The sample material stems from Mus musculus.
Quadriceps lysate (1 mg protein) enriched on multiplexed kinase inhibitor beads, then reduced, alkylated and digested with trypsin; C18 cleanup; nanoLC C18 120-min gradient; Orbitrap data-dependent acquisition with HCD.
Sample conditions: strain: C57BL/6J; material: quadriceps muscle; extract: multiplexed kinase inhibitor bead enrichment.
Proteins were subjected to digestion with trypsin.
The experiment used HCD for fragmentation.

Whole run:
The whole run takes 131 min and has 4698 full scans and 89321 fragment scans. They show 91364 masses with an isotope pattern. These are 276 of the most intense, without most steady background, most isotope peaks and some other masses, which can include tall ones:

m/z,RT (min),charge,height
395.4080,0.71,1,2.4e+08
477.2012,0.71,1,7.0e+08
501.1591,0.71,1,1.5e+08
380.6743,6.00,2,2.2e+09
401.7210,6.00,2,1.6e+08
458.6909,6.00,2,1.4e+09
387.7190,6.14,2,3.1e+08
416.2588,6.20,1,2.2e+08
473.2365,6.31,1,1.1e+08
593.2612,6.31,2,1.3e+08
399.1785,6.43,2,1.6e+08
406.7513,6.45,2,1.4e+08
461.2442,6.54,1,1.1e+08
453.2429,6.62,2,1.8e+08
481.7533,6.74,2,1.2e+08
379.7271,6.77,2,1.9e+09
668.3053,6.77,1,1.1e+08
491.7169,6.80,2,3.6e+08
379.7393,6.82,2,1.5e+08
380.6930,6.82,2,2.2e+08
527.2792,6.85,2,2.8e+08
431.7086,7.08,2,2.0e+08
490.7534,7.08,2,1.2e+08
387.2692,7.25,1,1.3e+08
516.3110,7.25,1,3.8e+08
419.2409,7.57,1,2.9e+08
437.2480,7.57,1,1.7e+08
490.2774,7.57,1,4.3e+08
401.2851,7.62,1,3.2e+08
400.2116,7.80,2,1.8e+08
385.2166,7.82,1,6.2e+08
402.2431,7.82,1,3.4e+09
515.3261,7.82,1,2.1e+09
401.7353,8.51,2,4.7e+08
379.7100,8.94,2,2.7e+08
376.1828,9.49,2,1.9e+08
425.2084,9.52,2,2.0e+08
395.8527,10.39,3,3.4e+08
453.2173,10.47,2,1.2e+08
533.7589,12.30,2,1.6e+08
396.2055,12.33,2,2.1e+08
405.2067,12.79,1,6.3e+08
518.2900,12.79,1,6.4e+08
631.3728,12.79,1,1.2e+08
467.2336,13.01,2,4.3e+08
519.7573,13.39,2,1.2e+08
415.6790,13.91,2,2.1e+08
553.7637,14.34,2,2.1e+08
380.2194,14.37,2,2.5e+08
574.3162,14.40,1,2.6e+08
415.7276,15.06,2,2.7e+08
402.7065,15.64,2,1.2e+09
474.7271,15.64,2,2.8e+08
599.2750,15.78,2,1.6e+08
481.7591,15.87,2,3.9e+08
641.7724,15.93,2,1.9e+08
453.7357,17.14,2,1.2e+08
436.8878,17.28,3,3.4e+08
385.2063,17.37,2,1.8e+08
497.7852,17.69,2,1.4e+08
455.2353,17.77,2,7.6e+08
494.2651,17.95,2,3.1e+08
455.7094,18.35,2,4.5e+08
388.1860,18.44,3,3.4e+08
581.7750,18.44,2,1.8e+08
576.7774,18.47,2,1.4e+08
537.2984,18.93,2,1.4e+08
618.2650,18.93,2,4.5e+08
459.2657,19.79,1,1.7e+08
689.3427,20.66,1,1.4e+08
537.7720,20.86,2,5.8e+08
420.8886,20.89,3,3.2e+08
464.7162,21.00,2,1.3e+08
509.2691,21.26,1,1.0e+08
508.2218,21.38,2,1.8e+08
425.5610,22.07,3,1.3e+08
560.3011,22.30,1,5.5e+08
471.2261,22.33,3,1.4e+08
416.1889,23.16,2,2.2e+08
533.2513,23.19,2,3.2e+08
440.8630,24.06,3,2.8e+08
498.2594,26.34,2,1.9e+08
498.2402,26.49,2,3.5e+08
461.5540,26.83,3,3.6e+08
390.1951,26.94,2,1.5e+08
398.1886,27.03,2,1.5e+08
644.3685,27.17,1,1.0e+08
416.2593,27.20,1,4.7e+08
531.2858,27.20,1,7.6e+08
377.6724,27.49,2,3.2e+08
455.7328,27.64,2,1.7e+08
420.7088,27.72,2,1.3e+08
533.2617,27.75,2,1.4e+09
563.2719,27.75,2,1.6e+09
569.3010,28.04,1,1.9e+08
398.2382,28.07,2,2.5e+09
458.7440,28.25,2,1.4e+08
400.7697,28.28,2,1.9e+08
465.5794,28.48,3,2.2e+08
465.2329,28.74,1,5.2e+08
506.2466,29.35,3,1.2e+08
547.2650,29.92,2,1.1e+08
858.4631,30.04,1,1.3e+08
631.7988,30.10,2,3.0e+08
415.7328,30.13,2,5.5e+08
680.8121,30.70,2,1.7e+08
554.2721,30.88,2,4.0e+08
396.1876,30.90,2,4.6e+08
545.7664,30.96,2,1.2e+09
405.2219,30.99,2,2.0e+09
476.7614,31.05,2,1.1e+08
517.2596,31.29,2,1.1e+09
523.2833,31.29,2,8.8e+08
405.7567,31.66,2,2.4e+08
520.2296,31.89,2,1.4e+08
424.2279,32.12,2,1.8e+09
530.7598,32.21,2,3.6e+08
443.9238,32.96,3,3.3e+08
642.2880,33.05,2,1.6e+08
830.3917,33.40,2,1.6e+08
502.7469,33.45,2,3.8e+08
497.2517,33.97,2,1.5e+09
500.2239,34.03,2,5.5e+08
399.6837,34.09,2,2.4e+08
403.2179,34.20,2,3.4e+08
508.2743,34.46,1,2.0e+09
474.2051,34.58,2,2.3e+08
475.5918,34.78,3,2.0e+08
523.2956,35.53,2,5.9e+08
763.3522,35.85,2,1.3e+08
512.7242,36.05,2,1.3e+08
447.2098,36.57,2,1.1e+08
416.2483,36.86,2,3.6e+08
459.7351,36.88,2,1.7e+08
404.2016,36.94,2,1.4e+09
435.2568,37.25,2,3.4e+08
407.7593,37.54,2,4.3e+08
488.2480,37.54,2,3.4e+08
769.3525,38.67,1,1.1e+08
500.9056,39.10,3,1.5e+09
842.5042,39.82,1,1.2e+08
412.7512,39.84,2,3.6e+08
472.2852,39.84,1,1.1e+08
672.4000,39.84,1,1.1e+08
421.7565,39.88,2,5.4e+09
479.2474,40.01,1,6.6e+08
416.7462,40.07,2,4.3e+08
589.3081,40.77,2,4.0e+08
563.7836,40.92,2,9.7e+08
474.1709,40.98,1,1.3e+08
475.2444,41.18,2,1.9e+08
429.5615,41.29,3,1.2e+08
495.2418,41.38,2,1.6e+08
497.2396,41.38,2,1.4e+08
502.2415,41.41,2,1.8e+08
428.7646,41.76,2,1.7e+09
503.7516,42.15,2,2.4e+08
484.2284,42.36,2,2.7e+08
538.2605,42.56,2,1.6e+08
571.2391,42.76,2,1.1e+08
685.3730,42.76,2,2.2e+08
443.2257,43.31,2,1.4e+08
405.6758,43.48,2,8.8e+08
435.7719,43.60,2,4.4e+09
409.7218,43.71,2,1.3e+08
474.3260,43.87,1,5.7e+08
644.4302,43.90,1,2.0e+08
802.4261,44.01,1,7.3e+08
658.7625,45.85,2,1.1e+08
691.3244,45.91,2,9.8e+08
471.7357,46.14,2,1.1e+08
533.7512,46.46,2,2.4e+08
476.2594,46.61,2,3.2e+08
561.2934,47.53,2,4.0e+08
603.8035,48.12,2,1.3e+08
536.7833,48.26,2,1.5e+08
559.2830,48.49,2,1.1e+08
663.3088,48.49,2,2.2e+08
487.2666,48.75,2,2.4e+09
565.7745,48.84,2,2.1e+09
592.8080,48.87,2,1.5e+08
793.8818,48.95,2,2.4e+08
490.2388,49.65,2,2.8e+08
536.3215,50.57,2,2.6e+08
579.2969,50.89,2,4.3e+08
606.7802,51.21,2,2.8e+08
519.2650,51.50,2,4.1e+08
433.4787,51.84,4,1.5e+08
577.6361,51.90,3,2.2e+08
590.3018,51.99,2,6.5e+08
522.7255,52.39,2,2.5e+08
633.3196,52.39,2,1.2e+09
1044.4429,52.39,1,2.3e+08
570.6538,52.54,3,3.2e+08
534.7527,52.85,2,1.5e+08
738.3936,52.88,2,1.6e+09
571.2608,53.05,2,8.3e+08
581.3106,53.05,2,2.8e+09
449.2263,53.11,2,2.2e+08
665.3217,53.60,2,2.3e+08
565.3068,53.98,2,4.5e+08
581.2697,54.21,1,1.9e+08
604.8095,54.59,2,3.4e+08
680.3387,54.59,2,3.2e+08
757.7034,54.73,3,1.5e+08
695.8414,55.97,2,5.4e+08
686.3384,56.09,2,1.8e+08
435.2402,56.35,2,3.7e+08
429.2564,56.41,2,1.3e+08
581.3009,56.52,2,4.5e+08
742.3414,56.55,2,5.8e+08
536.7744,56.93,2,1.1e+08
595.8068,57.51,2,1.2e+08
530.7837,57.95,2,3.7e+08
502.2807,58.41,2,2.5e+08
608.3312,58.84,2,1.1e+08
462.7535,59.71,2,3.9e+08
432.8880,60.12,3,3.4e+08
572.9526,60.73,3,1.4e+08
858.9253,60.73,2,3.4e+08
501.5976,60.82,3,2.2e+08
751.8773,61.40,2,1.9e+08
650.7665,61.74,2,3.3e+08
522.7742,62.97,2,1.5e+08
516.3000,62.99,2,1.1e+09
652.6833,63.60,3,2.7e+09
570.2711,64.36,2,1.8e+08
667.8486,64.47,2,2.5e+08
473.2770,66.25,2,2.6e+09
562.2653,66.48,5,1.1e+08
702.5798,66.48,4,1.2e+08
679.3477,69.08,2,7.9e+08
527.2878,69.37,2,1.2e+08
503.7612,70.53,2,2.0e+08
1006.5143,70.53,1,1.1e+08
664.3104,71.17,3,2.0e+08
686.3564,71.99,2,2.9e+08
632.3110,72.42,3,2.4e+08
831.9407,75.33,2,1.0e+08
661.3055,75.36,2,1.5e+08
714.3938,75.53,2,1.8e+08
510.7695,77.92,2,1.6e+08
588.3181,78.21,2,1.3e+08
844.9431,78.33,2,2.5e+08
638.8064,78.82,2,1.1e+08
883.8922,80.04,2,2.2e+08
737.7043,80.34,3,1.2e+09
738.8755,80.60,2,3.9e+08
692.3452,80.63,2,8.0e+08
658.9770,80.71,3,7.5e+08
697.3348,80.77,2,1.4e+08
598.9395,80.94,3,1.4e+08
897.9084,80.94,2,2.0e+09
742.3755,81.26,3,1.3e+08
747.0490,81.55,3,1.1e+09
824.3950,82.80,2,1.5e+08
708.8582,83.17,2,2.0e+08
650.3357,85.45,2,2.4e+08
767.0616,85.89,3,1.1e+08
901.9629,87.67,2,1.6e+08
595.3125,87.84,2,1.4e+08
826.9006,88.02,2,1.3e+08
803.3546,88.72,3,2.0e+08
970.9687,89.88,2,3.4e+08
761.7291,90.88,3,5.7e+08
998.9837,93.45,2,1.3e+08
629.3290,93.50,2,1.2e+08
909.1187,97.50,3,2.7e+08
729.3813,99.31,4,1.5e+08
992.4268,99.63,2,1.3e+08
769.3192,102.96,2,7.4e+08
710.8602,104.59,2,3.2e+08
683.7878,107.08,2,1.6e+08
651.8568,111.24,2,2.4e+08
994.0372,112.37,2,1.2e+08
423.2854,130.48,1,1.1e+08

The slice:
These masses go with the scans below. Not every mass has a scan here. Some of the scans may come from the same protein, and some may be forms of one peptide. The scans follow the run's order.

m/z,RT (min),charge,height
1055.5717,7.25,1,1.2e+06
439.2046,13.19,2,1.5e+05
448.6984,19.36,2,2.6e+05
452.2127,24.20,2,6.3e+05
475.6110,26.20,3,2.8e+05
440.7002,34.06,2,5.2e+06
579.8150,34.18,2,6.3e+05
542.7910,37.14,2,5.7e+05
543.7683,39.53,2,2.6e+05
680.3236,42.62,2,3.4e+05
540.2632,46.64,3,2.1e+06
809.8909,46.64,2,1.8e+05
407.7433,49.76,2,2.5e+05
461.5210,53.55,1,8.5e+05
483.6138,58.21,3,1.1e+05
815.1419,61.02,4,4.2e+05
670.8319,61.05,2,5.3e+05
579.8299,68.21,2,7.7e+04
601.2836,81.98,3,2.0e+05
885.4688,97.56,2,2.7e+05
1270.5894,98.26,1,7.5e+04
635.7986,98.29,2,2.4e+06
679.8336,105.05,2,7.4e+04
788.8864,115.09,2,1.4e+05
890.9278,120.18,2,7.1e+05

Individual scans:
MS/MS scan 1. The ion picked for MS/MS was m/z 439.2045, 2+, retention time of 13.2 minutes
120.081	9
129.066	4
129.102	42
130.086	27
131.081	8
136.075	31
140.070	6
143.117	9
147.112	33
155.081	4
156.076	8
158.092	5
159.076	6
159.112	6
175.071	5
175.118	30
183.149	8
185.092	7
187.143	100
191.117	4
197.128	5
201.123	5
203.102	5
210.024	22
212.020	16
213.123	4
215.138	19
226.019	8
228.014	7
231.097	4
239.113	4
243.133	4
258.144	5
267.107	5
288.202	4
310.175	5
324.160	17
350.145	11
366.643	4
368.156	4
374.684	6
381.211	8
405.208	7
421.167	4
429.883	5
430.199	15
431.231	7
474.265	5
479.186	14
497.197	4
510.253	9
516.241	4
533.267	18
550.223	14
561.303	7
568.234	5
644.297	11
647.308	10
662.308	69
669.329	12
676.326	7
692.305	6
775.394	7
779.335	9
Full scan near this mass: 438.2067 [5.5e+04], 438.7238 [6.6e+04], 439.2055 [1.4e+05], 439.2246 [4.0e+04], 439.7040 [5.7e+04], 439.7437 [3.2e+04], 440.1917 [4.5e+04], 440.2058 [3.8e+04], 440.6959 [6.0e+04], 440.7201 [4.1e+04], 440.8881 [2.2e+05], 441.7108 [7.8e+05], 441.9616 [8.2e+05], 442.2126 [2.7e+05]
First choice: ETHEAYK, confident, 99%
From: Ribosyldihydronicotinamide dehydrogenase [quinone] (Nqo2, Q9JI75)
Identified fragments: {"129.102": "y_1-H2O", "130.086": "y_1-NH3", "136.075": "Imm-Y", "147.112": "y_1", "203.102": "a_2", "231.097": "b_2", "310.175": "y_2", "324.160": "y_5++", "350.145": "b_3-H2O", "368.156": "b_3", "374.684": "y_6++", "381.211": "y_3", "430.199": "precursor-H2O++", "479.186": "b_4-H2O", "497.197": "b_4", "510.253": "y_4", "550.223": "b_5-H2O", "568.234": "b_5", "647.308": "y_5"}

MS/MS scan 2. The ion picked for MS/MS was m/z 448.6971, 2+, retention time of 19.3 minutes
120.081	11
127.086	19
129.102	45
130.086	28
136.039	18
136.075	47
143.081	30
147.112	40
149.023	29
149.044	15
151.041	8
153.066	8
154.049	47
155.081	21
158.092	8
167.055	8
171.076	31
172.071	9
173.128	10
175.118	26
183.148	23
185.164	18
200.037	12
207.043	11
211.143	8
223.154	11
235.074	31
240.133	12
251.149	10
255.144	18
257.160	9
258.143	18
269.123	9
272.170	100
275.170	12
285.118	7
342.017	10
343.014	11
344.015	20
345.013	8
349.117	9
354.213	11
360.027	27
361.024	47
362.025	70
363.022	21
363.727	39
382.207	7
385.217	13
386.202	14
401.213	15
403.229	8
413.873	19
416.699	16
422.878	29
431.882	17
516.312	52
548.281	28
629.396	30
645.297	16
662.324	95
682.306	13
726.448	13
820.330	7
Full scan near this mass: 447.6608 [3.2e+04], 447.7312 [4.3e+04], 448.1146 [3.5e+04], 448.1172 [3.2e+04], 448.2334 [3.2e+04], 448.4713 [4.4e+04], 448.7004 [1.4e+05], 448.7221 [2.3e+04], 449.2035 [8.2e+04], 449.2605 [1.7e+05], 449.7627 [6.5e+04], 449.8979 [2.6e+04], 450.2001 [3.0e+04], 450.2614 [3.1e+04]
First choice: SM[+15.9949]NFEPR, confident, 99%
From: Ribosyldihydronicotinamide dehydrogenase [quinone] (Nqo2, Q9JI75)
Identified fragments: {"120.081": "Imm-F", "158.092": "y_1-NH3", "171.076": "b_2-CH4SO", "175.118": "y_1", "235.074": "b_2", "255.144": "y_2-NH3", "272.170": "y_2", "285.118": "b_3-CH4SO", "349.117": "b_3", "401.213": "y_3", "416.699": "precursor-CH4SO++", "548.281": "y_4", "645.297": "y_5-NH3", "662.324": "y_5"}

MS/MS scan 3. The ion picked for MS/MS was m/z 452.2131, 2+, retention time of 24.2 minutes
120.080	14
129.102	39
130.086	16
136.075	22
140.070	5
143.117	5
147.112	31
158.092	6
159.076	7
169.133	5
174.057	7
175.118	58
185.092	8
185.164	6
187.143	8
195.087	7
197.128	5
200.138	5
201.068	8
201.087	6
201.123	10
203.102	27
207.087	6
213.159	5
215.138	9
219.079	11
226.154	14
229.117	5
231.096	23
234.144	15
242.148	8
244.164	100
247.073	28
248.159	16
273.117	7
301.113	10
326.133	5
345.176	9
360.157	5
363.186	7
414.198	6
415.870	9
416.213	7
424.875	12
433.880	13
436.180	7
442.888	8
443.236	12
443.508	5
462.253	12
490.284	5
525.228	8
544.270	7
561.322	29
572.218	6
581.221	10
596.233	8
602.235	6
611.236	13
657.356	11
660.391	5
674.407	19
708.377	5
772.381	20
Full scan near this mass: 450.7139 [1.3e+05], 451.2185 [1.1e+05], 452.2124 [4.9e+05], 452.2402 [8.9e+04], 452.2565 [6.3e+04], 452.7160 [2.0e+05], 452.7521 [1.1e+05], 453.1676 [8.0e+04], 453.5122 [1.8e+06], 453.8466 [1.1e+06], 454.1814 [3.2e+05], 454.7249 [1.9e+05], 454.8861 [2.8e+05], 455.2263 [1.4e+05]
First choice: MDIQGDPK, confident, 99%
From: Myosin-binding protein H (Mybph, P70402)
Identified fragments: {"129.102": "y_1-H2O", "130.086": "y_1-NH3", "147.112": "y_1", "219.079": "a_2", "226.154": "y_2-H2O", "244.164": "y_2", "247.073": "b_2", "301.113": "int(QGD)", "360.157": "b_3", "414.198": "int(DIQG)", "416.213": "y_4", "544.270": "y_5", "657.356": "y_6", "772.381": "y_7"}
Probable co-eluting peptide: TEIVVESK, 2+, precursor 452.75. Ions: b_2 231.096, y_2 234.144, y_3 363.186, y_4 462.253, y_5 561.322, y_6 674.407

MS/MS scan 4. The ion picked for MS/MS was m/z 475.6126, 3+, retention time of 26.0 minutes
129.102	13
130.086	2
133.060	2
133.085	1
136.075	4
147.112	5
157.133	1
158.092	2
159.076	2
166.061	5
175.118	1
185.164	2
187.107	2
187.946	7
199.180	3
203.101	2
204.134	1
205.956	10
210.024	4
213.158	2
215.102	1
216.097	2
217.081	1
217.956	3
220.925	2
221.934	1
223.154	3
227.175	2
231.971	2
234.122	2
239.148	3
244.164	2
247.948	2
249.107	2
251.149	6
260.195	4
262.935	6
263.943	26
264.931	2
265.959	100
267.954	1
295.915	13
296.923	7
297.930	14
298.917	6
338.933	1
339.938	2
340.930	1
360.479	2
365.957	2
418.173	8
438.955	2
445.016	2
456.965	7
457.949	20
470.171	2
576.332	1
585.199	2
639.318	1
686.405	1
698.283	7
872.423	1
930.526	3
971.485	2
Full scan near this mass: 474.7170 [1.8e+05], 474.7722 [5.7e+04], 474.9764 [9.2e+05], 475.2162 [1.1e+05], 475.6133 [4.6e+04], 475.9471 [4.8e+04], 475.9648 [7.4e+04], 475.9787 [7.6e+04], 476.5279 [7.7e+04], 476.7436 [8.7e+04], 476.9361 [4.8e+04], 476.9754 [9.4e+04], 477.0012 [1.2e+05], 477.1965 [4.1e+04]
First choice: KVLIVYAHQEPK, fairly confident, 90%
From: Ribosyldihydronicotinamide dehydrogenase [quinone] (Nqo2, Q9JI75)
Identified fragments: {"129.102": "y_1-H2O", "130.086": "y_1-NH3", "136.075": "Imm-Y", "147.112": "y_1", "187.107": "y_3++", "244.164": "y_2", "872.423": "y_7", "971.485": "y_8"}

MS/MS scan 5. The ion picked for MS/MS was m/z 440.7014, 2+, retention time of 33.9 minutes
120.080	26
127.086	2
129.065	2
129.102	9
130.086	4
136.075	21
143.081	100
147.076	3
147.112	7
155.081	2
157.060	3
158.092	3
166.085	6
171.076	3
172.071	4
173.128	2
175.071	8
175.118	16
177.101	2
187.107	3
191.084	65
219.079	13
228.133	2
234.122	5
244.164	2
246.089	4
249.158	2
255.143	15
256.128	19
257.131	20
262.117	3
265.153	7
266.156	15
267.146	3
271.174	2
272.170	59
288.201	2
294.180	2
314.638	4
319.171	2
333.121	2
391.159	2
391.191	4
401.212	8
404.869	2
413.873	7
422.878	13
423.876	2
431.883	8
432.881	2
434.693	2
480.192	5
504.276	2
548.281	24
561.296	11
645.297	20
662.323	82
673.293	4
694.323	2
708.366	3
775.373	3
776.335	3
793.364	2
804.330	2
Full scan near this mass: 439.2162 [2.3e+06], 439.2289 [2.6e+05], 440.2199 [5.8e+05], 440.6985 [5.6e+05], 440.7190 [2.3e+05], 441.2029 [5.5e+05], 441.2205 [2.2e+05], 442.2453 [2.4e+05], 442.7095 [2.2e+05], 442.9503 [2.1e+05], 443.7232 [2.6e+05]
Relative to scan 2, this peptide measures about 15.99 Da lighter. The peaks in common include that scan's y_1, y_2, y_3, y_4 and y_5. Moved by the same mass: that scan's b_2 to 219.079, b_3 to 333.121.
First choice: SMNFEPR, confident, 99%
From: Ribosyldihydronicotinamide dehydrogenase [quinone] (Nqo2, Q9JI75)
Identified fragments: {"120.080": "Imm-F", "158.092": "y_1-NH3", "175.118": "y_1", "191.084": "a_2", "219.079": "b_2", "234.122": "int(NF-CO)", "246.089": "int(MN)", "255.143": "y_2-NH3", "262.117": "int(NF)", "272.170": "y_2", "333.121": "b_3", "391.159": "int(NFE)", "401.212": "y_3", "480.192": "b_4", "548.281": "y_4", "645.297": "y_5-NH3", "662.323": "y_5", "776.335": "y_6-NH3", "793.364": "y_6"}

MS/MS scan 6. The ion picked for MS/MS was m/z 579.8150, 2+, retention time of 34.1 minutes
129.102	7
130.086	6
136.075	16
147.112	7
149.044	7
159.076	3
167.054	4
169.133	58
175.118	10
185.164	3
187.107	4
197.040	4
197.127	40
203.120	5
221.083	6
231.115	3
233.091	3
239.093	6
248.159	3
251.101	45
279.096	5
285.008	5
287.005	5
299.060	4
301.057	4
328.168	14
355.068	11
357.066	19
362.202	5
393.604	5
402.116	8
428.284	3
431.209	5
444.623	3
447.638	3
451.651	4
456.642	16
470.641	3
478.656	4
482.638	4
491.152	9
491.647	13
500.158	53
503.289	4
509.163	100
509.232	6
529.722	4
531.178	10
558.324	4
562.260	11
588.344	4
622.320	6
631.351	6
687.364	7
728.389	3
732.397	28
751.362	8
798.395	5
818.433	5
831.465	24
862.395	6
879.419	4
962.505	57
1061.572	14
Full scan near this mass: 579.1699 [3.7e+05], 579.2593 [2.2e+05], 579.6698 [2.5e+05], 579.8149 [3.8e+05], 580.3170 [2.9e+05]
First choice: PVMVTQQTVR, confident, 99%
From: Myosin-binding protein H (Mybph, P70402)
Identified fragments: {"169.133": "a_2", "175.118": "y_1", "197.127": "b_2", "328.168": "b_3", "503.289": "y_4", "631.351": "y_5", "732.397": "y_6", "831.465": "y_7", "962.505": "y_8", "1061.572": "y_9"}

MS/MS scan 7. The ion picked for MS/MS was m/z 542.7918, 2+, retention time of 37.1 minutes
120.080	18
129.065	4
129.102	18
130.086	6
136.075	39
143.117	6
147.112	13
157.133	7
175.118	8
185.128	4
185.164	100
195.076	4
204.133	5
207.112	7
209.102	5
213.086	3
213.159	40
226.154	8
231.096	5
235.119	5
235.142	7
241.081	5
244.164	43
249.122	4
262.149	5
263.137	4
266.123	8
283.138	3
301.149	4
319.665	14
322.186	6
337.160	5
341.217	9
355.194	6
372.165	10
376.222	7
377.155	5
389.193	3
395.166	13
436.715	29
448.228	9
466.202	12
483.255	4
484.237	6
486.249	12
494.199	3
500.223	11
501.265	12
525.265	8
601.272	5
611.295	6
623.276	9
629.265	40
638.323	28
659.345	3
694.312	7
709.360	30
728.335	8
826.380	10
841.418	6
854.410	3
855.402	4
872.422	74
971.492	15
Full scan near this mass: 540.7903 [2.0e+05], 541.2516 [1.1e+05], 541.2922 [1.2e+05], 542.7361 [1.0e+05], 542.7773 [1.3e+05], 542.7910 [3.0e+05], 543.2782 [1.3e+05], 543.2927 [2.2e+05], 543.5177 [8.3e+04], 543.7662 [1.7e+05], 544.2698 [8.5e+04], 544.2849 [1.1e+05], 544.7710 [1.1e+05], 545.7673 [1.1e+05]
Relative to scan 4, this peptide measures about 340.25 Da lighter. The peaks in common include that scan's y_1, y_2, y_7 and y_8.
First choice: IVYAHQEPK, confident, 99%
From: Ribosyldihydronicotinamide dehydrogenase [quinone] (Nqo2, Q9JI75)
Identified fragments: {"129.102": "y_1-H2O", "130.086": "y_1-NH3", "136.075": "Imm-Y", "147.112": "y_1", "185.164": "a_2", "209.102": "int(AH)", "213.159": "b_2", "226.154": "y_2-H2O", "235.142": "int(VY-CO)", "244.164": "y_2", "263.137": "int(VY)", "266.123": "int(HQ)", "319.665": "y_5++", "337.160": "int(AHQ)", "355.194": "y_3-H2O", "372.165": "int(YAH)", "376.222": "b_3", "377.155": "int(HQE-H2O)", "395.166": "int(HQE)", "436.715": "y_7++", "466.202": "int(AHQE)", "483.255": "y_4-H2O", "484.237": "y_4-NH3", "486.249": "y_8++", "500.223": "int(YAHQ)", "501.265": "y_4", "638.323": "y_5", "709.360": "y_6", "841.418": "b_7", "854.410": "y_7-H2O", "855.402": "y_7-NH3", "872.422": "y_7", "971.492": "y_8"}

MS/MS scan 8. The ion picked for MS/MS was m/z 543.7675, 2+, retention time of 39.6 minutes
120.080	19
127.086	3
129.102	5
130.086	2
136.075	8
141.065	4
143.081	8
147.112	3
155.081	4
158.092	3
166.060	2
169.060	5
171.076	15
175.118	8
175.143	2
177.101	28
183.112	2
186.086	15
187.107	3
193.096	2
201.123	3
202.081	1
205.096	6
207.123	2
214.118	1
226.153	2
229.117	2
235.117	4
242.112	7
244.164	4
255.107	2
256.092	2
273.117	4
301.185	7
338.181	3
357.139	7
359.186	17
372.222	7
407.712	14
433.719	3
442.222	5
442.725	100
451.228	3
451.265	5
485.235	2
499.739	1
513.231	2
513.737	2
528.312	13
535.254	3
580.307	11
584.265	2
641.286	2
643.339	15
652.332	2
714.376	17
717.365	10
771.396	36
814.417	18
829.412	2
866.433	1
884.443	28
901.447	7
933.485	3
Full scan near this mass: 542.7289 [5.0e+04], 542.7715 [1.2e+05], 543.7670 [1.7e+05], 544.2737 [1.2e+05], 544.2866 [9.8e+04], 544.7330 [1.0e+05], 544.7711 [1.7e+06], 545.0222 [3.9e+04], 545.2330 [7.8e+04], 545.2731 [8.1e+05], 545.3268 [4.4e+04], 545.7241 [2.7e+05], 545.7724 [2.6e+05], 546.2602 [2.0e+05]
First choice: ANSPHELYR, confident, 99%
From: Collagen alpha-2(VI) chain (Col6a2, Q02788)
Identified fragments: {"136.075": "Imm-Y", "158.092": "a_2", "169.060": "b_2-NH3", "175.118": "y_1", "186.086": "b_2", "202.081": "int(NS)", "207.123": "int(PH-CO)", "235.117": "int(PH)", "255.107": "b_3-H2O", "256.092": "b_3-NH3", "273.117": "b_3", "338.181": "y_2", "359.186": "y_5++", "407.712": "y_6++", "442.222": "y_7-H2O++", "451.228": "y_7++", "451.265": "y_3", "499.739": "y_8-NH3++", "535.254": "precursor-NH3++", "580.307": "y_4", "717.365": "y_5", "814.417": "y_6", "901.447": "y_7"}

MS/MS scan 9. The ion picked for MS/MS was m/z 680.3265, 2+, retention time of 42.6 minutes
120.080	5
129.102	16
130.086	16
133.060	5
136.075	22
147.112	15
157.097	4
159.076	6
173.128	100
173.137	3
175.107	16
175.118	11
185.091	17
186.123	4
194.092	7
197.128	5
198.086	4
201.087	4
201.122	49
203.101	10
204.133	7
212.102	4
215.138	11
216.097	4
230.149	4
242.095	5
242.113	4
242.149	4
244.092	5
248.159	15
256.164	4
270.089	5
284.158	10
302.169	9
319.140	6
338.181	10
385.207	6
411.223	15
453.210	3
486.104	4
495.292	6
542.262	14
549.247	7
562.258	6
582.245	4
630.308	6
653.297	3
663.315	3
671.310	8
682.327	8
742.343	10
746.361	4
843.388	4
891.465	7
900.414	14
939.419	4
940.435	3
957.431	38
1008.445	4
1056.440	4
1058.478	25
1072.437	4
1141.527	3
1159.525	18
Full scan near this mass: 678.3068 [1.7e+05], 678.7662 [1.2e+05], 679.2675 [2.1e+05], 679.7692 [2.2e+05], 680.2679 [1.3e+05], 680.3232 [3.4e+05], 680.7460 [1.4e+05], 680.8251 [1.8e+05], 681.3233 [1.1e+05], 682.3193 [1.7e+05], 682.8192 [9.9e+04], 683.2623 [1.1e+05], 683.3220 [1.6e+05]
First choice: SLTTGGTAEMYTK, confident, 99%
From: Ribosyldihydronicotinamide dehydrogenase [quinone] (Nqo2, Q9JI75)
Identified fragments: {"129.102": "y_1-H2O", "130.086": "y_1-NH3", "136.075": "Imm-Y", "147.112": "y_1", "159.076": "int(TG)", "173.128": "a_2", "175.107": "int(TT-CO)", "185.091": "int(TT-H2O)", "197.128": "int(LT-H2O)", "198.086": "int(TGG-H2O)", "201.087": "int(AE)", "201.122": "b_2", "203.101": "int(TT)", "215.138": "int(LT)", "216.097": "int(TGG)", "230.149": "y_2-H2O", "248.159": "y_2", "284.158": "b_3-H2O", "302.169": "b_3", "385.207": "b_4-H2O", "411.223": "y_3", "542.262": "y_4", "653.297": "y_5-H2O", "671.310": "y_5", "742.343": "y_6", "843.388": "y_7", "900.414": "y_8", "939.419": "y_9-H2O", "957.431": "y_9", "1058.478": "y_10", "1159.525": "y_11"}

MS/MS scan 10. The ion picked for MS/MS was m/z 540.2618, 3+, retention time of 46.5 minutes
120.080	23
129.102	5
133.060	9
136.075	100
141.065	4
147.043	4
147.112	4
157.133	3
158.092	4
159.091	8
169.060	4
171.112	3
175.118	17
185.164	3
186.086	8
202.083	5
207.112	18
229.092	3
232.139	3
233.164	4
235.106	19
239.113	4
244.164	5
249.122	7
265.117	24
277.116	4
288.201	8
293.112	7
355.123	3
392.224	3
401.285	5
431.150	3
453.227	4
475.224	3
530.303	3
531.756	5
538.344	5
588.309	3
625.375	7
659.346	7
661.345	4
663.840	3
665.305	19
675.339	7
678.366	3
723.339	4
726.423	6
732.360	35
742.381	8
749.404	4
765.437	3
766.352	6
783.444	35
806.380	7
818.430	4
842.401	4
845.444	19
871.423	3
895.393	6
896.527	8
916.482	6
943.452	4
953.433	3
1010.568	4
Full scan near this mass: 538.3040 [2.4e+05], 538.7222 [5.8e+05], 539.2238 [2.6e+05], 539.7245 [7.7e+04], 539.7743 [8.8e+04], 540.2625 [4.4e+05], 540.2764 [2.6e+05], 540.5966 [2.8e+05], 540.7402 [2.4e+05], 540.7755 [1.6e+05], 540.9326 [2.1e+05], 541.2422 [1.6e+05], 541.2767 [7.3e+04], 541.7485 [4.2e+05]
First choice: YEDSNNLGTSHLLR, confident, 99%
From: Cytochrome b-c1 complex subunit 2, mitochondrial (Uqcrc2, Q9DB77)
Identified fragments: {"136.075": "Imm-Y", "158.092": "y_1-NH3", "171.112": "int(LG)", "175.118": "y_1", "202.083": "int(SN)", "229.092": "int(NN)", "265.117": "a_2", "288.201": "y_2", "293.112": "b_2", "392.224": "y_7++", "401.285": "y_3", "431.150": "int(DSNN)", "538.344": "y_4", "625.375": "y_5", "663.840": "y_12++", "726.423": "y_6", "765.437": "y_7-H2O", "783.444": "y_7", "896.527": "y_8", "1010.568": "y_9"}
Probable co-eluting peptide: YAIGSLNEGR, 2+, precursor 540.28. Ions: y_2 232.139, b_2 235.106, y_4 475.224, y_5 588.309, y_6 675.339, y_7 732.360, y_8 845.444, y_9 916.482

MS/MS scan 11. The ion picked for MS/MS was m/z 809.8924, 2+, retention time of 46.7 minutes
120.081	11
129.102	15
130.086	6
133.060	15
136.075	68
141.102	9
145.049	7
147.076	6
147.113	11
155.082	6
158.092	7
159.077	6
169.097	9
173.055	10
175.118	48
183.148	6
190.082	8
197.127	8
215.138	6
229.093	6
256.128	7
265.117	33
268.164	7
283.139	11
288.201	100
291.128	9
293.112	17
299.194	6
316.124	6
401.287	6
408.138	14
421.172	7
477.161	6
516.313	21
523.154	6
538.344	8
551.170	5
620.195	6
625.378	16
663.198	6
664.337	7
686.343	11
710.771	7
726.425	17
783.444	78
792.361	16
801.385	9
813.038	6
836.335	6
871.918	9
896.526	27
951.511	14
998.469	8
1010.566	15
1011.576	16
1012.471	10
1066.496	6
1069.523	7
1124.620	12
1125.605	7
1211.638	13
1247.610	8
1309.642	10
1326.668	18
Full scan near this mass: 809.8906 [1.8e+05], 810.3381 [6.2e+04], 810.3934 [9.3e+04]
Same neutral mass as scan 10, at another charge and at about the same time. The peaks in common include that scan's y_2, y_3, y_4, y_5, y_6, y_7, y_8 and y_9.
First choice: YEDSNNLGTSHLLR, confident, 99%
From: Cytochrome b-c1 complex subunit 2, mitochondrial (Uqcrc2, Q9DB77)
Identified fragments: {"136.075": "Imm-Y", "158.092": "y_1-NH3", "159.077": "int(GT)", "175.118": "y_1", "229.093": "int(NN)", "265.117": "a_2", "288.201": "y_2", "293.112": "b_2", "316.124": "int(SNN)", "401.287": "y_3", "408.138": "b_3", "477.161": "b_4-H2O", "538.344": "y_4", "625.378": "y_5", "726.425": "y_6", "783.444": "y_7", "801.385": "precursor-NH3++", "836.335": "b_7", "896.526": "y_8", "1010.566": "y_9", "1011.576": "y_9 isotope", "1124.620": "y_10", "1211.638": "y_11", "1309.642": "y_12-NH3", "1326.668": "y_12"}

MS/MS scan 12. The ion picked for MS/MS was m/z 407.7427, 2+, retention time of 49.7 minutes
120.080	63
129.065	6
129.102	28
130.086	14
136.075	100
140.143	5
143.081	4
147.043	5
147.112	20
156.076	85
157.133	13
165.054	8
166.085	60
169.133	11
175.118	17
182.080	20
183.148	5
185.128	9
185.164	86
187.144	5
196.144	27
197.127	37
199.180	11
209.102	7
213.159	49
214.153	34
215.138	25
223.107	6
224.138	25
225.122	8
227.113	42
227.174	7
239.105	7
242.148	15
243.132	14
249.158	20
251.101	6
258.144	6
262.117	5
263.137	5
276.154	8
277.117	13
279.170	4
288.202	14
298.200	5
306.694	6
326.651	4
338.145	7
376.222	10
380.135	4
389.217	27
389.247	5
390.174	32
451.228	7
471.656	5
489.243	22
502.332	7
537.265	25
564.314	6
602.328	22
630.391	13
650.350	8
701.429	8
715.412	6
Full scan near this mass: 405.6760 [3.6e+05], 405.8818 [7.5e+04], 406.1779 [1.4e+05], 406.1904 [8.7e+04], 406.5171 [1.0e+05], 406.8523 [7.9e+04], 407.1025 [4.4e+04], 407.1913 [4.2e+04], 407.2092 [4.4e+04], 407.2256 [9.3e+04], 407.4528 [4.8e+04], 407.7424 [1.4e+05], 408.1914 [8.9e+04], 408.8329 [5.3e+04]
First choice: VLIVYAH, confident, 99%
From: Ribosyldihydronicotinamide dehydrogenase [quinone] (Nqo2, Q9JI75)
Identified fragments: {"136.075": "Imm-Y", "156.076": "y_1", "185.164": "a_2", "209.102": "y_2-H2O", "213.159": "b_2", "227.113": "y_2", "376.222": "int(IVY)", "390.174": "y_3", "489.243": "y_4", "602.328": "y_5", "715.412": "y_6"}

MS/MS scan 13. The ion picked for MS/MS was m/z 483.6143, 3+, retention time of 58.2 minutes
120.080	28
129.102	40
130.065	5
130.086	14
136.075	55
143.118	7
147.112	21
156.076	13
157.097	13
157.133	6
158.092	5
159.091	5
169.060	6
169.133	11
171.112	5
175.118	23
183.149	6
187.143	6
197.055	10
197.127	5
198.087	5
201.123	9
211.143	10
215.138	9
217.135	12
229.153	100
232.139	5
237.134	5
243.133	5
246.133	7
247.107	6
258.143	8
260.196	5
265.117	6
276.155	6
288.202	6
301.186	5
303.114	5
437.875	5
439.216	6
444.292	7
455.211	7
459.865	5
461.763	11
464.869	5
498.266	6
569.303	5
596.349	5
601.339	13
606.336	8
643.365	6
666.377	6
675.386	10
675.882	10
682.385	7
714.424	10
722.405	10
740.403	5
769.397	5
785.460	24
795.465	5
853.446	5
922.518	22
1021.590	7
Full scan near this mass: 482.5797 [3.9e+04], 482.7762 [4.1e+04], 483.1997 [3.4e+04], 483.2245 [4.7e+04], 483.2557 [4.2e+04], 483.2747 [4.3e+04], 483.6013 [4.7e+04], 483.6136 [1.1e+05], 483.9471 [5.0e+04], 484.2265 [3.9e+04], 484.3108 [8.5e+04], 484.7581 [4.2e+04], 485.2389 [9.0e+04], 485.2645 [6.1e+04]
First choice: VGTGIVHAINNVVR, confident, 99%
From: Collagen alpha-2(VI) chain (Col6a2, Q02788)
Identified fragments: {"129.102": "a_2", "157.097": "b_2", "158.092": "y_1-NH3", "175.118": "y_1", "258.143": "b_3", "461.763": "y_8++", "596.349": "y_11++", "601.339": "y_5", "666.377": "y_13-H2O++", "675.386": "y_13++", "675.882": "y_13++ isotope", "714.424": "y_6", "785.460": "y_7", "922.518": "y_8", "1021.590": "y_9"}

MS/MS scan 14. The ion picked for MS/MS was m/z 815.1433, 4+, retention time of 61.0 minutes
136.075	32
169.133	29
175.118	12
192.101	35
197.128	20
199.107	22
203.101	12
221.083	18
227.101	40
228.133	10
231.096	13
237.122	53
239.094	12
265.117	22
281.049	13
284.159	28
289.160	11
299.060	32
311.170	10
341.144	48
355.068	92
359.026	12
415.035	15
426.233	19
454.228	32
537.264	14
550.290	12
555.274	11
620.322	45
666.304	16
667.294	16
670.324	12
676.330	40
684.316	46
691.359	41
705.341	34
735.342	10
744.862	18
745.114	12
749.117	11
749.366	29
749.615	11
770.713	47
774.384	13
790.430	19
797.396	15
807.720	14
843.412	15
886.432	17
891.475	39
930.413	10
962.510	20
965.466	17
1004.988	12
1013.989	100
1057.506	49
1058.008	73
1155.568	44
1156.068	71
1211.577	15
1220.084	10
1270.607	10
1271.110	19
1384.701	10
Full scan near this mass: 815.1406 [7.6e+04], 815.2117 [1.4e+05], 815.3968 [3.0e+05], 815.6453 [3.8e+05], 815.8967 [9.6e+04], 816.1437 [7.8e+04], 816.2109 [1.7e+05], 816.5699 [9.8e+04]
First choice: YTPENLTEPVSPSASHYGVEHATVAPTSSTK, confident, 99%
From: Tyrosine-protein kinase Yes (Yes1, Q04736)
Identified fragments: {"136.075": "Imm-Y", "169.133": "int(PV-CO)", "197.128": "int(PV)", "199.107": "int(TP)", "203.101": "y_4-NH3++", "227.101": "int(PE)", "228.133": "int(NL)", "231.096": "int(TE)", "237.122": "a_2", "265.117": "b_2", "284.159": "int(PVS)", "341.144": "int(PEN)", "454.228": "int(PENL)", "550.290": "y_11++", "555.274": "int(PENLT)", "620.322": "y_6", "676.330": "y_20+++", "684.316": "int(PENLTE)", "691.359": "y_7", "705.341": "y_21+++", "749.117": "y_29++++", "749.366": "y_29++++ isotope", "749.615": "y_29++++ 2nd isotope", "770.713": "y_23+++", "774.384": "y_15++", "790.430": "y_8", "886.432": "y_17++", "891.475": "y_9", "930.413": "b_8-H2O", "962.510": "y_10", "965.466": "y_19++", "1004.988": "y_20-H2O++", "1013.989": "y_20++", "1057.506": "y_21++", "1058.008": "y_21++ isotope", "1155.568": "y_23++", "1156.068": "y_23++ isotope", "1211.577": "y_12-NH3", "1220.084": "y_24++", "1270.607": "y_25++", "1271.110": "y_25++ isotope", "1384.701": "y_14"}

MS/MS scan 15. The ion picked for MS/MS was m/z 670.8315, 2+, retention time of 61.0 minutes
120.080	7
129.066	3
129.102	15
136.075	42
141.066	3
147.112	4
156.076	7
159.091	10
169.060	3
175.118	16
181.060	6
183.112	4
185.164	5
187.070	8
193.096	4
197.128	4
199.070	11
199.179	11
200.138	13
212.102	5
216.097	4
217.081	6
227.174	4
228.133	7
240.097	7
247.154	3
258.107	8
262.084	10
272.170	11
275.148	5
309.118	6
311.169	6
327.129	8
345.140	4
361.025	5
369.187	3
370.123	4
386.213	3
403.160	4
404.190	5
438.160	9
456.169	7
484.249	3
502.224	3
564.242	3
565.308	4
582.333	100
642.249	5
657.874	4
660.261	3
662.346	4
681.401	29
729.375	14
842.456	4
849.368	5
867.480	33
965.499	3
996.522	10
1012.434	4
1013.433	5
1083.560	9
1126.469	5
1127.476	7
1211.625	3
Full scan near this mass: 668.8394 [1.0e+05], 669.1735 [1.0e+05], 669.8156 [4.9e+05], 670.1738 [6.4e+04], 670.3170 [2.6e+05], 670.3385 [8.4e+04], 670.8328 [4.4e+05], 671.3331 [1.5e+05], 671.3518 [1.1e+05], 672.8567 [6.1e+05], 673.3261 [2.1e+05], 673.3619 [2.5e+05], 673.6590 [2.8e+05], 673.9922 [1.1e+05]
First choice: EGASEWVPVNPR, confident, 99%
From: Myosin-binding protein H (Mybph, P70402)
Identified fragments: {"129.066": "int(GA)", "159.091": "Imm-W", "169.060": "b_2-H2O", "175.118": "y_1", "187.070": "b_2", "197.128": "int(VP)", "199.070": "int(SE-H2O)", "212.102": "int(NP)", "216.097": "int(GAS)", "217.081": "int(SE)", "240.097": "b_3-H2O", "258.107": "b_3", "272.170": "y_2", "311.169": "int(PVN)", "327.129": "b_4-H2O", "345.140": "b_4", "369.187": "y_3-NH3", "386.213": "y_3", "403.160": "int(SEW)", "456.169": "b_5-H2O", "565.308": "y_5-NH3", "582.333": "y_5", "642.249": "b_6-H2O", "660.261": "b_6", "681.401": "y_6", "867.480": "y_7", "996.522": "y_8", "1083.560": "y_9"}

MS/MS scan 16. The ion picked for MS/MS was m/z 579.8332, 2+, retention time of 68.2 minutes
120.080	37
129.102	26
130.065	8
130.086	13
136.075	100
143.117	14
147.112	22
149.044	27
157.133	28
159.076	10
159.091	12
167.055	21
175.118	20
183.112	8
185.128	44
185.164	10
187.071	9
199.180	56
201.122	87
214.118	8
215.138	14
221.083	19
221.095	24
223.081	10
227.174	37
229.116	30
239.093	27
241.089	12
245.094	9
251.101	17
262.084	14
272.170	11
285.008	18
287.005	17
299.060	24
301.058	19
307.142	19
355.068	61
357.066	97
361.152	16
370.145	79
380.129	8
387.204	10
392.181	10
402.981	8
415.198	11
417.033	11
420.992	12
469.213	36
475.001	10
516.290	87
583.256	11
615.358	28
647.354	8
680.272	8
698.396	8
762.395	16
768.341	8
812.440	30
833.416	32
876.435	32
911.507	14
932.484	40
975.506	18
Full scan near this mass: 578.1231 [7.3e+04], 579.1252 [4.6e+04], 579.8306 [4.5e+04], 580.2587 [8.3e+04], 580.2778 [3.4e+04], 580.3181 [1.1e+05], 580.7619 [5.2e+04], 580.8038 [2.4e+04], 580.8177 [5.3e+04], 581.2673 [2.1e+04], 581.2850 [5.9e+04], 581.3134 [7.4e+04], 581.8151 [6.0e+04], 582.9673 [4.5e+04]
First choice: ILVGENLIC[+57.0215]K, leaning, 75%; or something else, doubtful, 25%
From: Tyrosine-protein kinase Yes (Yes1, Q04736), if the peptide is right
Identified fragments: {"129.102": "y_1-H2O", "130.086": "y_1-NH3", "147.112": "y_1", "199.180": "a_2", "227.174": "b_2", "307.142": "y_2", "647.354": "y_5", "833.416": "y_7", "932.484": "y_8"}

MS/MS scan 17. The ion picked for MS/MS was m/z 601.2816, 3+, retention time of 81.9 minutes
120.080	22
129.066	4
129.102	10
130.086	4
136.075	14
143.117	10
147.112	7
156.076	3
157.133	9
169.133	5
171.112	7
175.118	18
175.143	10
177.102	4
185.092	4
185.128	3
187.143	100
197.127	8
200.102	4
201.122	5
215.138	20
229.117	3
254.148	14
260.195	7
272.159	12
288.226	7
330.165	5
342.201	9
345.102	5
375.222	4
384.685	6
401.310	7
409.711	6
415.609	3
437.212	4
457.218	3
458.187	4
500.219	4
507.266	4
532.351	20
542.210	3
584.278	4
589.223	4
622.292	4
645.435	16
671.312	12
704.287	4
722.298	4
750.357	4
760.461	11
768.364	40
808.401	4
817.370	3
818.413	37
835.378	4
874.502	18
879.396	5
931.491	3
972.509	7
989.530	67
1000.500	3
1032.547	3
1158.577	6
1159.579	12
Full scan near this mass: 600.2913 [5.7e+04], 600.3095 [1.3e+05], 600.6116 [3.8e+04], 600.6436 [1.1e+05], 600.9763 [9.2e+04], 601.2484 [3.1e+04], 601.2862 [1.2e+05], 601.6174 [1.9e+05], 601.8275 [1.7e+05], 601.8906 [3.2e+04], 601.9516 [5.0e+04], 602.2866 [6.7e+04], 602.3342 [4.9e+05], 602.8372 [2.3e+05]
First choice: EKDFDSLAQPSFFDR, confident, 98%
From: Collagen alpha-2(VI) chain (Col6a2, Q02788)
Identified fragments: {"120.080": "Imm-F", "175.118": "y_1", "384.685": "y_6++", "437.212": "y_3", "584.278": "y_4", "671.312": "y_5", "704.287": "b_6-H2O", "722.298": "b_6", "750.357": "y_6-H2O", "768.364": "y_6", "817.370": "b_7-H2O", "835.378": "b_7", "879.396": "y_7-NH3"}

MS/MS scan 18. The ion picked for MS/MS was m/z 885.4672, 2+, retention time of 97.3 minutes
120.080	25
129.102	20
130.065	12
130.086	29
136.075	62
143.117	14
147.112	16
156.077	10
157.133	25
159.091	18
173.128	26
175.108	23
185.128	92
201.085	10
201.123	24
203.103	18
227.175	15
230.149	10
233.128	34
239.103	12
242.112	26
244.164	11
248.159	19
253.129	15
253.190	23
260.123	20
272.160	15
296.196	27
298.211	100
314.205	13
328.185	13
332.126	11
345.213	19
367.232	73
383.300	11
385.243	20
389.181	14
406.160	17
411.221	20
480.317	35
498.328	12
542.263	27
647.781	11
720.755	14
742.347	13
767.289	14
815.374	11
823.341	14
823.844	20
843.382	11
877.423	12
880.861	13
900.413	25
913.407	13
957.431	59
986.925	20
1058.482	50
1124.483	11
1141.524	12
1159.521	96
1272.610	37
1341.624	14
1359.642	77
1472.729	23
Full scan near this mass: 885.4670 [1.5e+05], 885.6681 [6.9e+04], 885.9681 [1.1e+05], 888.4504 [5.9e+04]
Against scan 9, the neutral mass is about 410.28 Da heavier. Shared peaks include scan 9's y_3, y_4, y_6, y_7, y_8, y_9, y_10 and y_11.
First choice: LALLSLTTGGTAEMYTK, confident, 99%
From: Ribosyldihydronicotinamide dehydrogenase [quinone] (Nqo2, Q9JI75)
Identified fragments: {"129.102": "y_1-H2O", "130.086": "y_1-NH3", "136.075": "Imm-Y", "147.112": "y_1", "157.133": "a_2", "173.128": "int(LS-CO)", "175.108": "int(TT-CO)", "185.128": "b_2", "201.085": "int(AE)", "201.123": "int(LS)", "203.103": "int(TT)", "227.175": "int(LL)", "230.149": "y_2-H2O", "242.112": "int(TTG-H2O)", "248.159": "y_2", "260.123": "int(TTG)", "296.196": "int(LLS-H2O)", "298.211": "b_3", "314.205": "int(LLS)", "332.126": "int(AEM)", "385.243": "int(ALLS)", "411.221": "y_3", "480.317": "b_5-H2O", "498.328": "b_5", "542.263": "y_4", "742.347": "y_6", "843.382": "y_7", "900.413": "y_8", "957.431": "y_9", "1058.482": "y_10", "1141.524": "y_11-H2O", "1159.521": "y_11", "1272.610": "y_12", "1341.624": "y_13-H2O", "1359.642": "y_13", "1472.729": "y_14"}

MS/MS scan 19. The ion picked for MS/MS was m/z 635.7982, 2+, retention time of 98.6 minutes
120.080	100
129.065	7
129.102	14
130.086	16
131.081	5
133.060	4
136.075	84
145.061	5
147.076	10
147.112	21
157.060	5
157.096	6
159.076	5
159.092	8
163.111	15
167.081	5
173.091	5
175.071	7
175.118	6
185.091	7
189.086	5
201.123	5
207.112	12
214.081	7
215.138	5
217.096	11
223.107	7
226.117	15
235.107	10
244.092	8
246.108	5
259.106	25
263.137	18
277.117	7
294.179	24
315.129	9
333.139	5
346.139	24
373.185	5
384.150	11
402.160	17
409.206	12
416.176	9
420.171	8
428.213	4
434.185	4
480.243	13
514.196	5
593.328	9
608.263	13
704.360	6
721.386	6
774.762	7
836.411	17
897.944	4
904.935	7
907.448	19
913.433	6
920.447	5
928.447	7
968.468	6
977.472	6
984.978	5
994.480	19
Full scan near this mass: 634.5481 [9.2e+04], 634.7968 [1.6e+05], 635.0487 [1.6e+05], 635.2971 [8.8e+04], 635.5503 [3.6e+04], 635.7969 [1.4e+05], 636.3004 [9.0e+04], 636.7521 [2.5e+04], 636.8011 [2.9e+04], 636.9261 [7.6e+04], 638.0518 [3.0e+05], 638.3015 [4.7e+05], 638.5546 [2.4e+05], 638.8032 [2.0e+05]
First choice: [+42.0106]-SFSADQIADFK, confident, 99%
From: Isoform MLC3 of Myosin light chain 1/3, skeletal muscle isoform (Myl1, P05977-2) (or a close relative)
Identified fragments: {"120.080": "Imm-F", "129.102": "y_1-H2O", "130.086": "y_1-NH3", "131.081": "int(SA-CO)", "147.112": "y_1", "159.076": "int(SA)", "207.112": "int(FS-CO)", "217.096": "int(FS-H2O)", "235.107": "int(FS)", "244.092": "int(DQ)", "259.106": "b_2-H2O", "277.117": "b_2", "294.179": "y_2", "315.129": "int(ADQ)", "346.139": "b_3-H2O", "402.160": "int(SADQ)", "409.206": "y_3", "428.213": "int(ADQI)", "480.243": "y_4", "593.328": "y_5", "704.360": "y_6-NH3", "721.386": "y_6", "836.411": "y_7", "907.448": "y_8", "994.480": "y_9"}

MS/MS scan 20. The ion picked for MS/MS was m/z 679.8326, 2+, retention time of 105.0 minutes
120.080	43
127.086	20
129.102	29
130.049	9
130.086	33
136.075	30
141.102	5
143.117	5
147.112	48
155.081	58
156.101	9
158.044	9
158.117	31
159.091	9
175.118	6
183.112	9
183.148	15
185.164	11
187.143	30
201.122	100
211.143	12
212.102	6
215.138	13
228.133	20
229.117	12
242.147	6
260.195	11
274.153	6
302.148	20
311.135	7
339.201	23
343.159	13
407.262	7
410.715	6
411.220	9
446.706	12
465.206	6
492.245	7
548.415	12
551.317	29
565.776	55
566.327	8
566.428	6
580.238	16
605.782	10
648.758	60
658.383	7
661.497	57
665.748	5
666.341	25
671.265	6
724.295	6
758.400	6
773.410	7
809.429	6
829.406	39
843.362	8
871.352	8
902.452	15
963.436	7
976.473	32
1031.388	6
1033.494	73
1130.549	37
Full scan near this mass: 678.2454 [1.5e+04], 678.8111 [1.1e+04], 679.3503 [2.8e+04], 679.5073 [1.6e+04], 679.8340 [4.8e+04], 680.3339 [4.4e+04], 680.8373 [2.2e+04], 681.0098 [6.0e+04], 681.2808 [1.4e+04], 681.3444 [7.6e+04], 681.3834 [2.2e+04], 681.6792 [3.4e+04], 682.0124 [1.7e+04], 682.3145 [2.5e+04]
First choice: DIPGFYDSGFLK, confident, 99%
From: Ribosyldihydronicotinamide dehydrogenase [quinone] (Nqo2, Q9JI75)
Identified fragments: {"120.080": "Imm-F", "127.086": "int(PG-CO)", "129.102": "y_1-H2O", "130.086": "y_1-NH3", "136.075": "Imm-Y", "147.112": "y_1", "155.081": "int(PG)", "183.148": "int(IP-CO)", "201.122": "a_2", "211.143": "int(IP)", "229.117": "b_2", "260.195": "y_2", "302.148": "int(PGF)", "311.135": "int(FY)", "407.262": "y_3", "551.317": "y_5", "565.776": "y_10++", "580.238": "int(PGFYD)", "666.341": "y_6", "829.406": "y_7", "976.473": "y_8", "1033.494": "y_9", "1130.549": "y_10"}

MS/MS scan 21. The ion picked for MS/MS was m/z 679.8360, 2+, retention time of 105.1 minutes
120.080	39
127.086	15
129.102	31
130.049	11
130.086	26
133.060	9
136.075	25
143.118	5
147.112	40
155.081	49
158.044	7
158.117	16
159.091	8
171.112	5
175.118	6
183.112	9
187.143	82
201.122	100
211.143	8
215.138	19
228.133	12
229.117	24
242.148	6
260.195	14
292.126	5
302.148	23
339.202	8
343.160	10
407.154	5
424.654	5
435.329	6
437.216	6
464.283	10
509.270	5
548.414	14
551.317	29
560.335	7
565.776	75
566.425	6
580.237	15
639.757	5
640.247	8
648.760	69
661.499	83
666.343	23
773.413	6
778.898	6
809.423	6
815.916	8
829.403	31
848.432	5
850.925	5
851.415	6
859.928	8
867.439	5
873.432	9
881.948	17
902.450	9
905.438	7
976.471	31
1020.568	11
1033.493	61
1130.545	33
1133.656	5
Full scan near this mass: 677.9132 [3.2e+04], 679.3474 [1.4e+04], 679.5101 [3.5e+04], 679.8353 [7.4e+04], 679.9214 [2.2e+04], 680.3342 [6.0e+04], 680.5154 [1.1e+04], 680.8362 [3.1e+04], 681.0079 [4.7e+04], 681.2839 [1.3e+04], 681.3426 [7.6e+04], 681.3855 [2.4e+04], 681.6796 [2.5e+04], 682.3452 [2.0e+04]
The same precursor as scan 20 and at about the same time. Recurring here: that scan's y_2, y_5, y_6, y_7, y_8, y_9, y_10 and y_10++.
First choice: DIPGFYDSGFLK, confident, 99%
From: Ribosyldihydronicotinamide dehydrogenase [quinone] (Nqo2, Q9JI75)
Identified fragments: {"120.080": "Imm-F", "127.086": "int(PG-CO)", "129.102": "y_1-H2O", "130.086": "y_1-NH3", "136.075": "Imm-Y", "147.112": "y_1", "155.081": "int(PG)", "201.122": "a_2", "211.143": "int(IP)", "229.117": "b_2", "260.195": "y_2", "292.126": "int(SGF)", "302.148": "int(PGF)", "407.154": "int(DSGF)", "464.283": "y_4", "551.317": "y_5", "565.776": "y_10++", "580.237": "int(PGFYD)", "666.343": "y_6", "829.403": "y_7", "976.471": "y_8", "1033.493": "y_9", "1130.545": "y_10"}

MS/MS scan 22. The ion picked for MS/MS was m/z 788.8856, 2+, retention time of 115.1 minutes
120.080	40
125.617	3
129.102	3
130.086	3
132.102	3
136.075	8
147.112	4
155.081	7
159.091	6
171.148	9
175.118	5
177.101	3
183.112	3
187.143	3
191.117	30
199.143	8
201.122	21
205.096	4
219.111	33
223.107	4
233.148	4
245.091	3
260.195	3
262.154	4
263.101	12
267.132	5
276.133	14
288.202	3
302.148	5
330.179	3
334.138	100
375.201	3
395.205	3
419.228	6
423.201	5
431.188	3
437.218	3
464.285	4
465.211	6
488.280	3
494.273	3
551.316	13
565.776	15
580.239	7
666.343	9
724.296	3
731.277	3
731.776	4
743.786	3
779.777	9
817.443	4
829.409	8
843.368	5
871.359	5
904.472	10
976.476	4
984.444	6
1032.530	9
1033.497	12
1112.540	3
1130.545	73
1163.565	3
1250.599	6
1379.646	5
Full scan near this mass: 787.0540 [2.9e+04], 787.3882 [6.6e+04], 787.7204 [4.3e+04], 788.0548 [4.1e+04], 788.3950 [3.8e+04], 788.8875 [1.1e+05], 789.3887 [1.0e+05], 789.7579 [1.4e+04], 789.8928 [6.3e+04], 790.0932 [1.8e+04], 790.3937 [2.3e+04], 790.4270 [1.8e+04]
Against scan 21, this peptide measures about 218.10 Da heavier. The peaks in common include that scan's y_4, y_5, y_6, y_7, y_8, y_9, y_10 and y_10++.
First choice: AFDIPGFYDSGFLK, confident, 99%
From: Ribosyldihydronicotinamide dehydrogenase [quinone] (Nqo2, Q9JI75)
Identified fragments: {"120.080": "Imm-F", "129.102": "y_1-H2O", "130.086": "y_1-NH3", "136.075": "Imm-Y", "147.112": "y_1", "155.081": "int(PG)", "177.101": "int(GF-CO)", "191.117": "a_2", "205.096": "int(GF)", "219.111": "b_2", "260.195": "y_2", "263.101": "int(FD)", "302.148": "int(PGF)", "334.138": "b_3", "464.285": "y_4", "465.211": "int(PGFY)", "551.316": "y_5", "565.776": "y_10++", "580.239": "int(PGFYD)", "666.343": "y_6", "829.409": "y_7", "976.476": "y_8", "1033.497": "y_9", "1112.540": "y_10-H2O", "1130.545": "y_10"}

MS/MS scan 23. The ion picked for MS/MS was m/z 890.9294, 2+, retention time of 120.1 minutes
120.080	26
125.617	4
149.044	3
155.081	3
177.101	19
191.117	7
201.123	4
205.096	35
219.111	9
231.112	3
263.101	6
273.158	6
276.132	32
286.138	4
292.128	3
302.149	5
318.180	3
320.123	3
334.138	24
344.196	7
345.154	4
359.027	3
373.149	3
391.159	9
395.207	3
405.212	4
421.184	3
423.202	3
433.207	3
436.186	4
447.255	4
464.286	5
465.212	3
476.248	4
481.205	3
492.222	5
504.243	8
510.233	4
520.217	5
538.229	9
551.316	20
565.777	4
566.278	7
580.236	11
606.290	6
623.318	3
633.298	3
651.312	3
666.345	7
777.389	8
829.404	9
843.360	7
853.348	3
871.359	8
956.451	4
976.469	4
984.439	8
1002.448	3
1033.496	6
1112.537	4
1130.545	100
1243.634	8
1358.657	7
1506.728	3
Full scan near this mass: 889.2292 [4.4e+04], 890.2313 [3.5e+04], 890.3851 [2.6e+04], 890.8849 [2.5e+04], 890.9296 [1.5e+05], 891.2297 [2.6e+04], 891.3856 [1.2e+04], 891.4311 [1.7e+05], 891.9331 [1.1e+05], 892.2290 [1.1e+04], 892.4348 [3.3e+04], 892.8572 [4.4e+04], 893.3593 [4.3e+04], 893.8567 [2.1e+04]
Compared with scan 22, this peptide measures about 204.09 Da heavier. The peaks in common include that scan's y_4, y_5, y_6, y_7, y_8, y_9, y_10 and y_10++. Moved by the same mass: scan 22's b_2 to 423.202 (b_4 here), b_3 to 538.229 (b_5 here).
First choice: GFAFDIPGFYDSGFLK, confident, 99%
From: Ribosyldihydronicotinamide dehydrogenase [quinone] (Nqo2, Q9JI75)
Identified fragments: {"120.080": "Imm-F", "155.081": "int(PG)", "177.101": "a_2", "191.117": "int(FA-CO)", "205.096": "b_2", "219.111": "int(FA)", "263.101": "int(FD)", "276.132": "b_3", "292.128": "int(SGF)", "302.149": "int(PGF)", "318.180": "int(GFL)", "334.138": "int(AFD)", "395.207": "a_4", "405.212": "int(SGFL)", "423.202": "b_4", "447.255": "y_4-NH3", "464.286": "y_4", "465.212": "int(PGFY)", "481.205": "int(FAFD)", "510.233": "a_5", "520.217": "b_5-H2O", "538.229": "b_5", "551.316": "y_5", "565.777": "y_10++", "580.236": "int(PGFYD)", "623.318": "a_6", "633.298": "b_6-H2O", "651.312": "b_6", "666.345": "y_6", "829.404": "y_7", "976.469": "y_8", "1033.496": "y_9", "1112.537": "y_10-H2O", "1130.545": "y_10", "1243.634": "y_11", "1358.657": "y_12"}

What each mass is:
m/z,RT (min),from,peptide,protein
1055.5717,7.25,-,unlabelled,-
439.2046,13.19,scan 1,ETHEAYK,Nqo2
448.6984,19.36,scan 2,SM[+15.9949]NFEPR,Nqo2
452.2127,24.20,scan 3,MDIQGDPK,Mybph
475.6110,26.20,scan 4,KVLIVYAHQEPK,Nqo2
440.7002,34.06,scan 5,SMNFEPR,Nqo2
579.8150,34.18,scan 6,PVMVTQQTVR,Mybph
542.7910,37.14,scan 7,IVYAHQEPK,Nqo2
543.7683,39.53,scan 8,ANSPHELYR,Col6a2
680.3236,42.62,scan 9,SLTTGGTAEMYTK,Nqo2
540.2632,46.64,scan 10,YEDSNNLGTSHLLR,Uqcrc2
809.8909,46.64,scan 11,YEDSNNLGTSHLLR,Uqcrc2
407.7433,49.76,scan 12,VLIVYAH,Nqo2
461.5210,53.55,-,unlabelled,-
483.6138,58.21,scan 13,VGTGIVHAINNVVR,Col6a2
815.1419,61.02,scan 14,YTPENLTEPVSPSASHYGVEHATVAPTSSTK,Yes1
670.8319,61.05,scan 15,EGASEWVPVNPR,Mybph
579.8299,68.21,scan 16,ILVGENLIC[+57.0215]K (uncertain),"Yes1, if the peptide is right"
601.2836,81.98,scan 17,EKDFDSLAQPSFFDR,Col6a2
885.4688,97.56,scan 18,LALLSLTTGGTAEMYTK,Nqo2
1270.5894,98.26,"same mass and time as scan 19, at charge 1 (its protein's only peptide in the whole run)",[+42.0106]-SFSADQIADFK,Myl1 (or a close relative) (rests on one peptide)
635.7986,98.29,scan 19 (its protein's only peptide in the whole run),[+42.0106]-SFSADQIADFK,Myl1 (or a close relative) (rests on one peptide)
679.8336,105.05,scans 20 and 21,DIPGFYDSGFLK,Nqo2
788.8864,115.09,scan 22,AFDIPGFYDSGFLK,Nqo2
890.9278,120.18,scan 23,GFAFDIPGFYDSGFLK,Nqo2

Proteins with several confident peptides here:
- Scans 1, 2, 4, 5, 7, 9, 12, 18, 20, 21, 22 and 23: 10 peptides of Ribosyldihydronicotinamide dehydrogenase [quinone] (Nqo2, Q9JI75). These scans cover residues 5-16, 44-50, 71-77, 124-139 and 142-158 of its 231 residues.
- Scans 3, 6 and 15: 3 peptides of Myosin-binding protein H (Mybph, P70402). These scans cover residues 118-139 and 426-433 of its 483 residues.
- Scans 8, 13 and 17: 3 peptides of Collagen alpha-2(VI) chain (Col6a2, Q02788). These scans cover residues 220-228, 932-945 and 1014-1028 of its 1034 residues.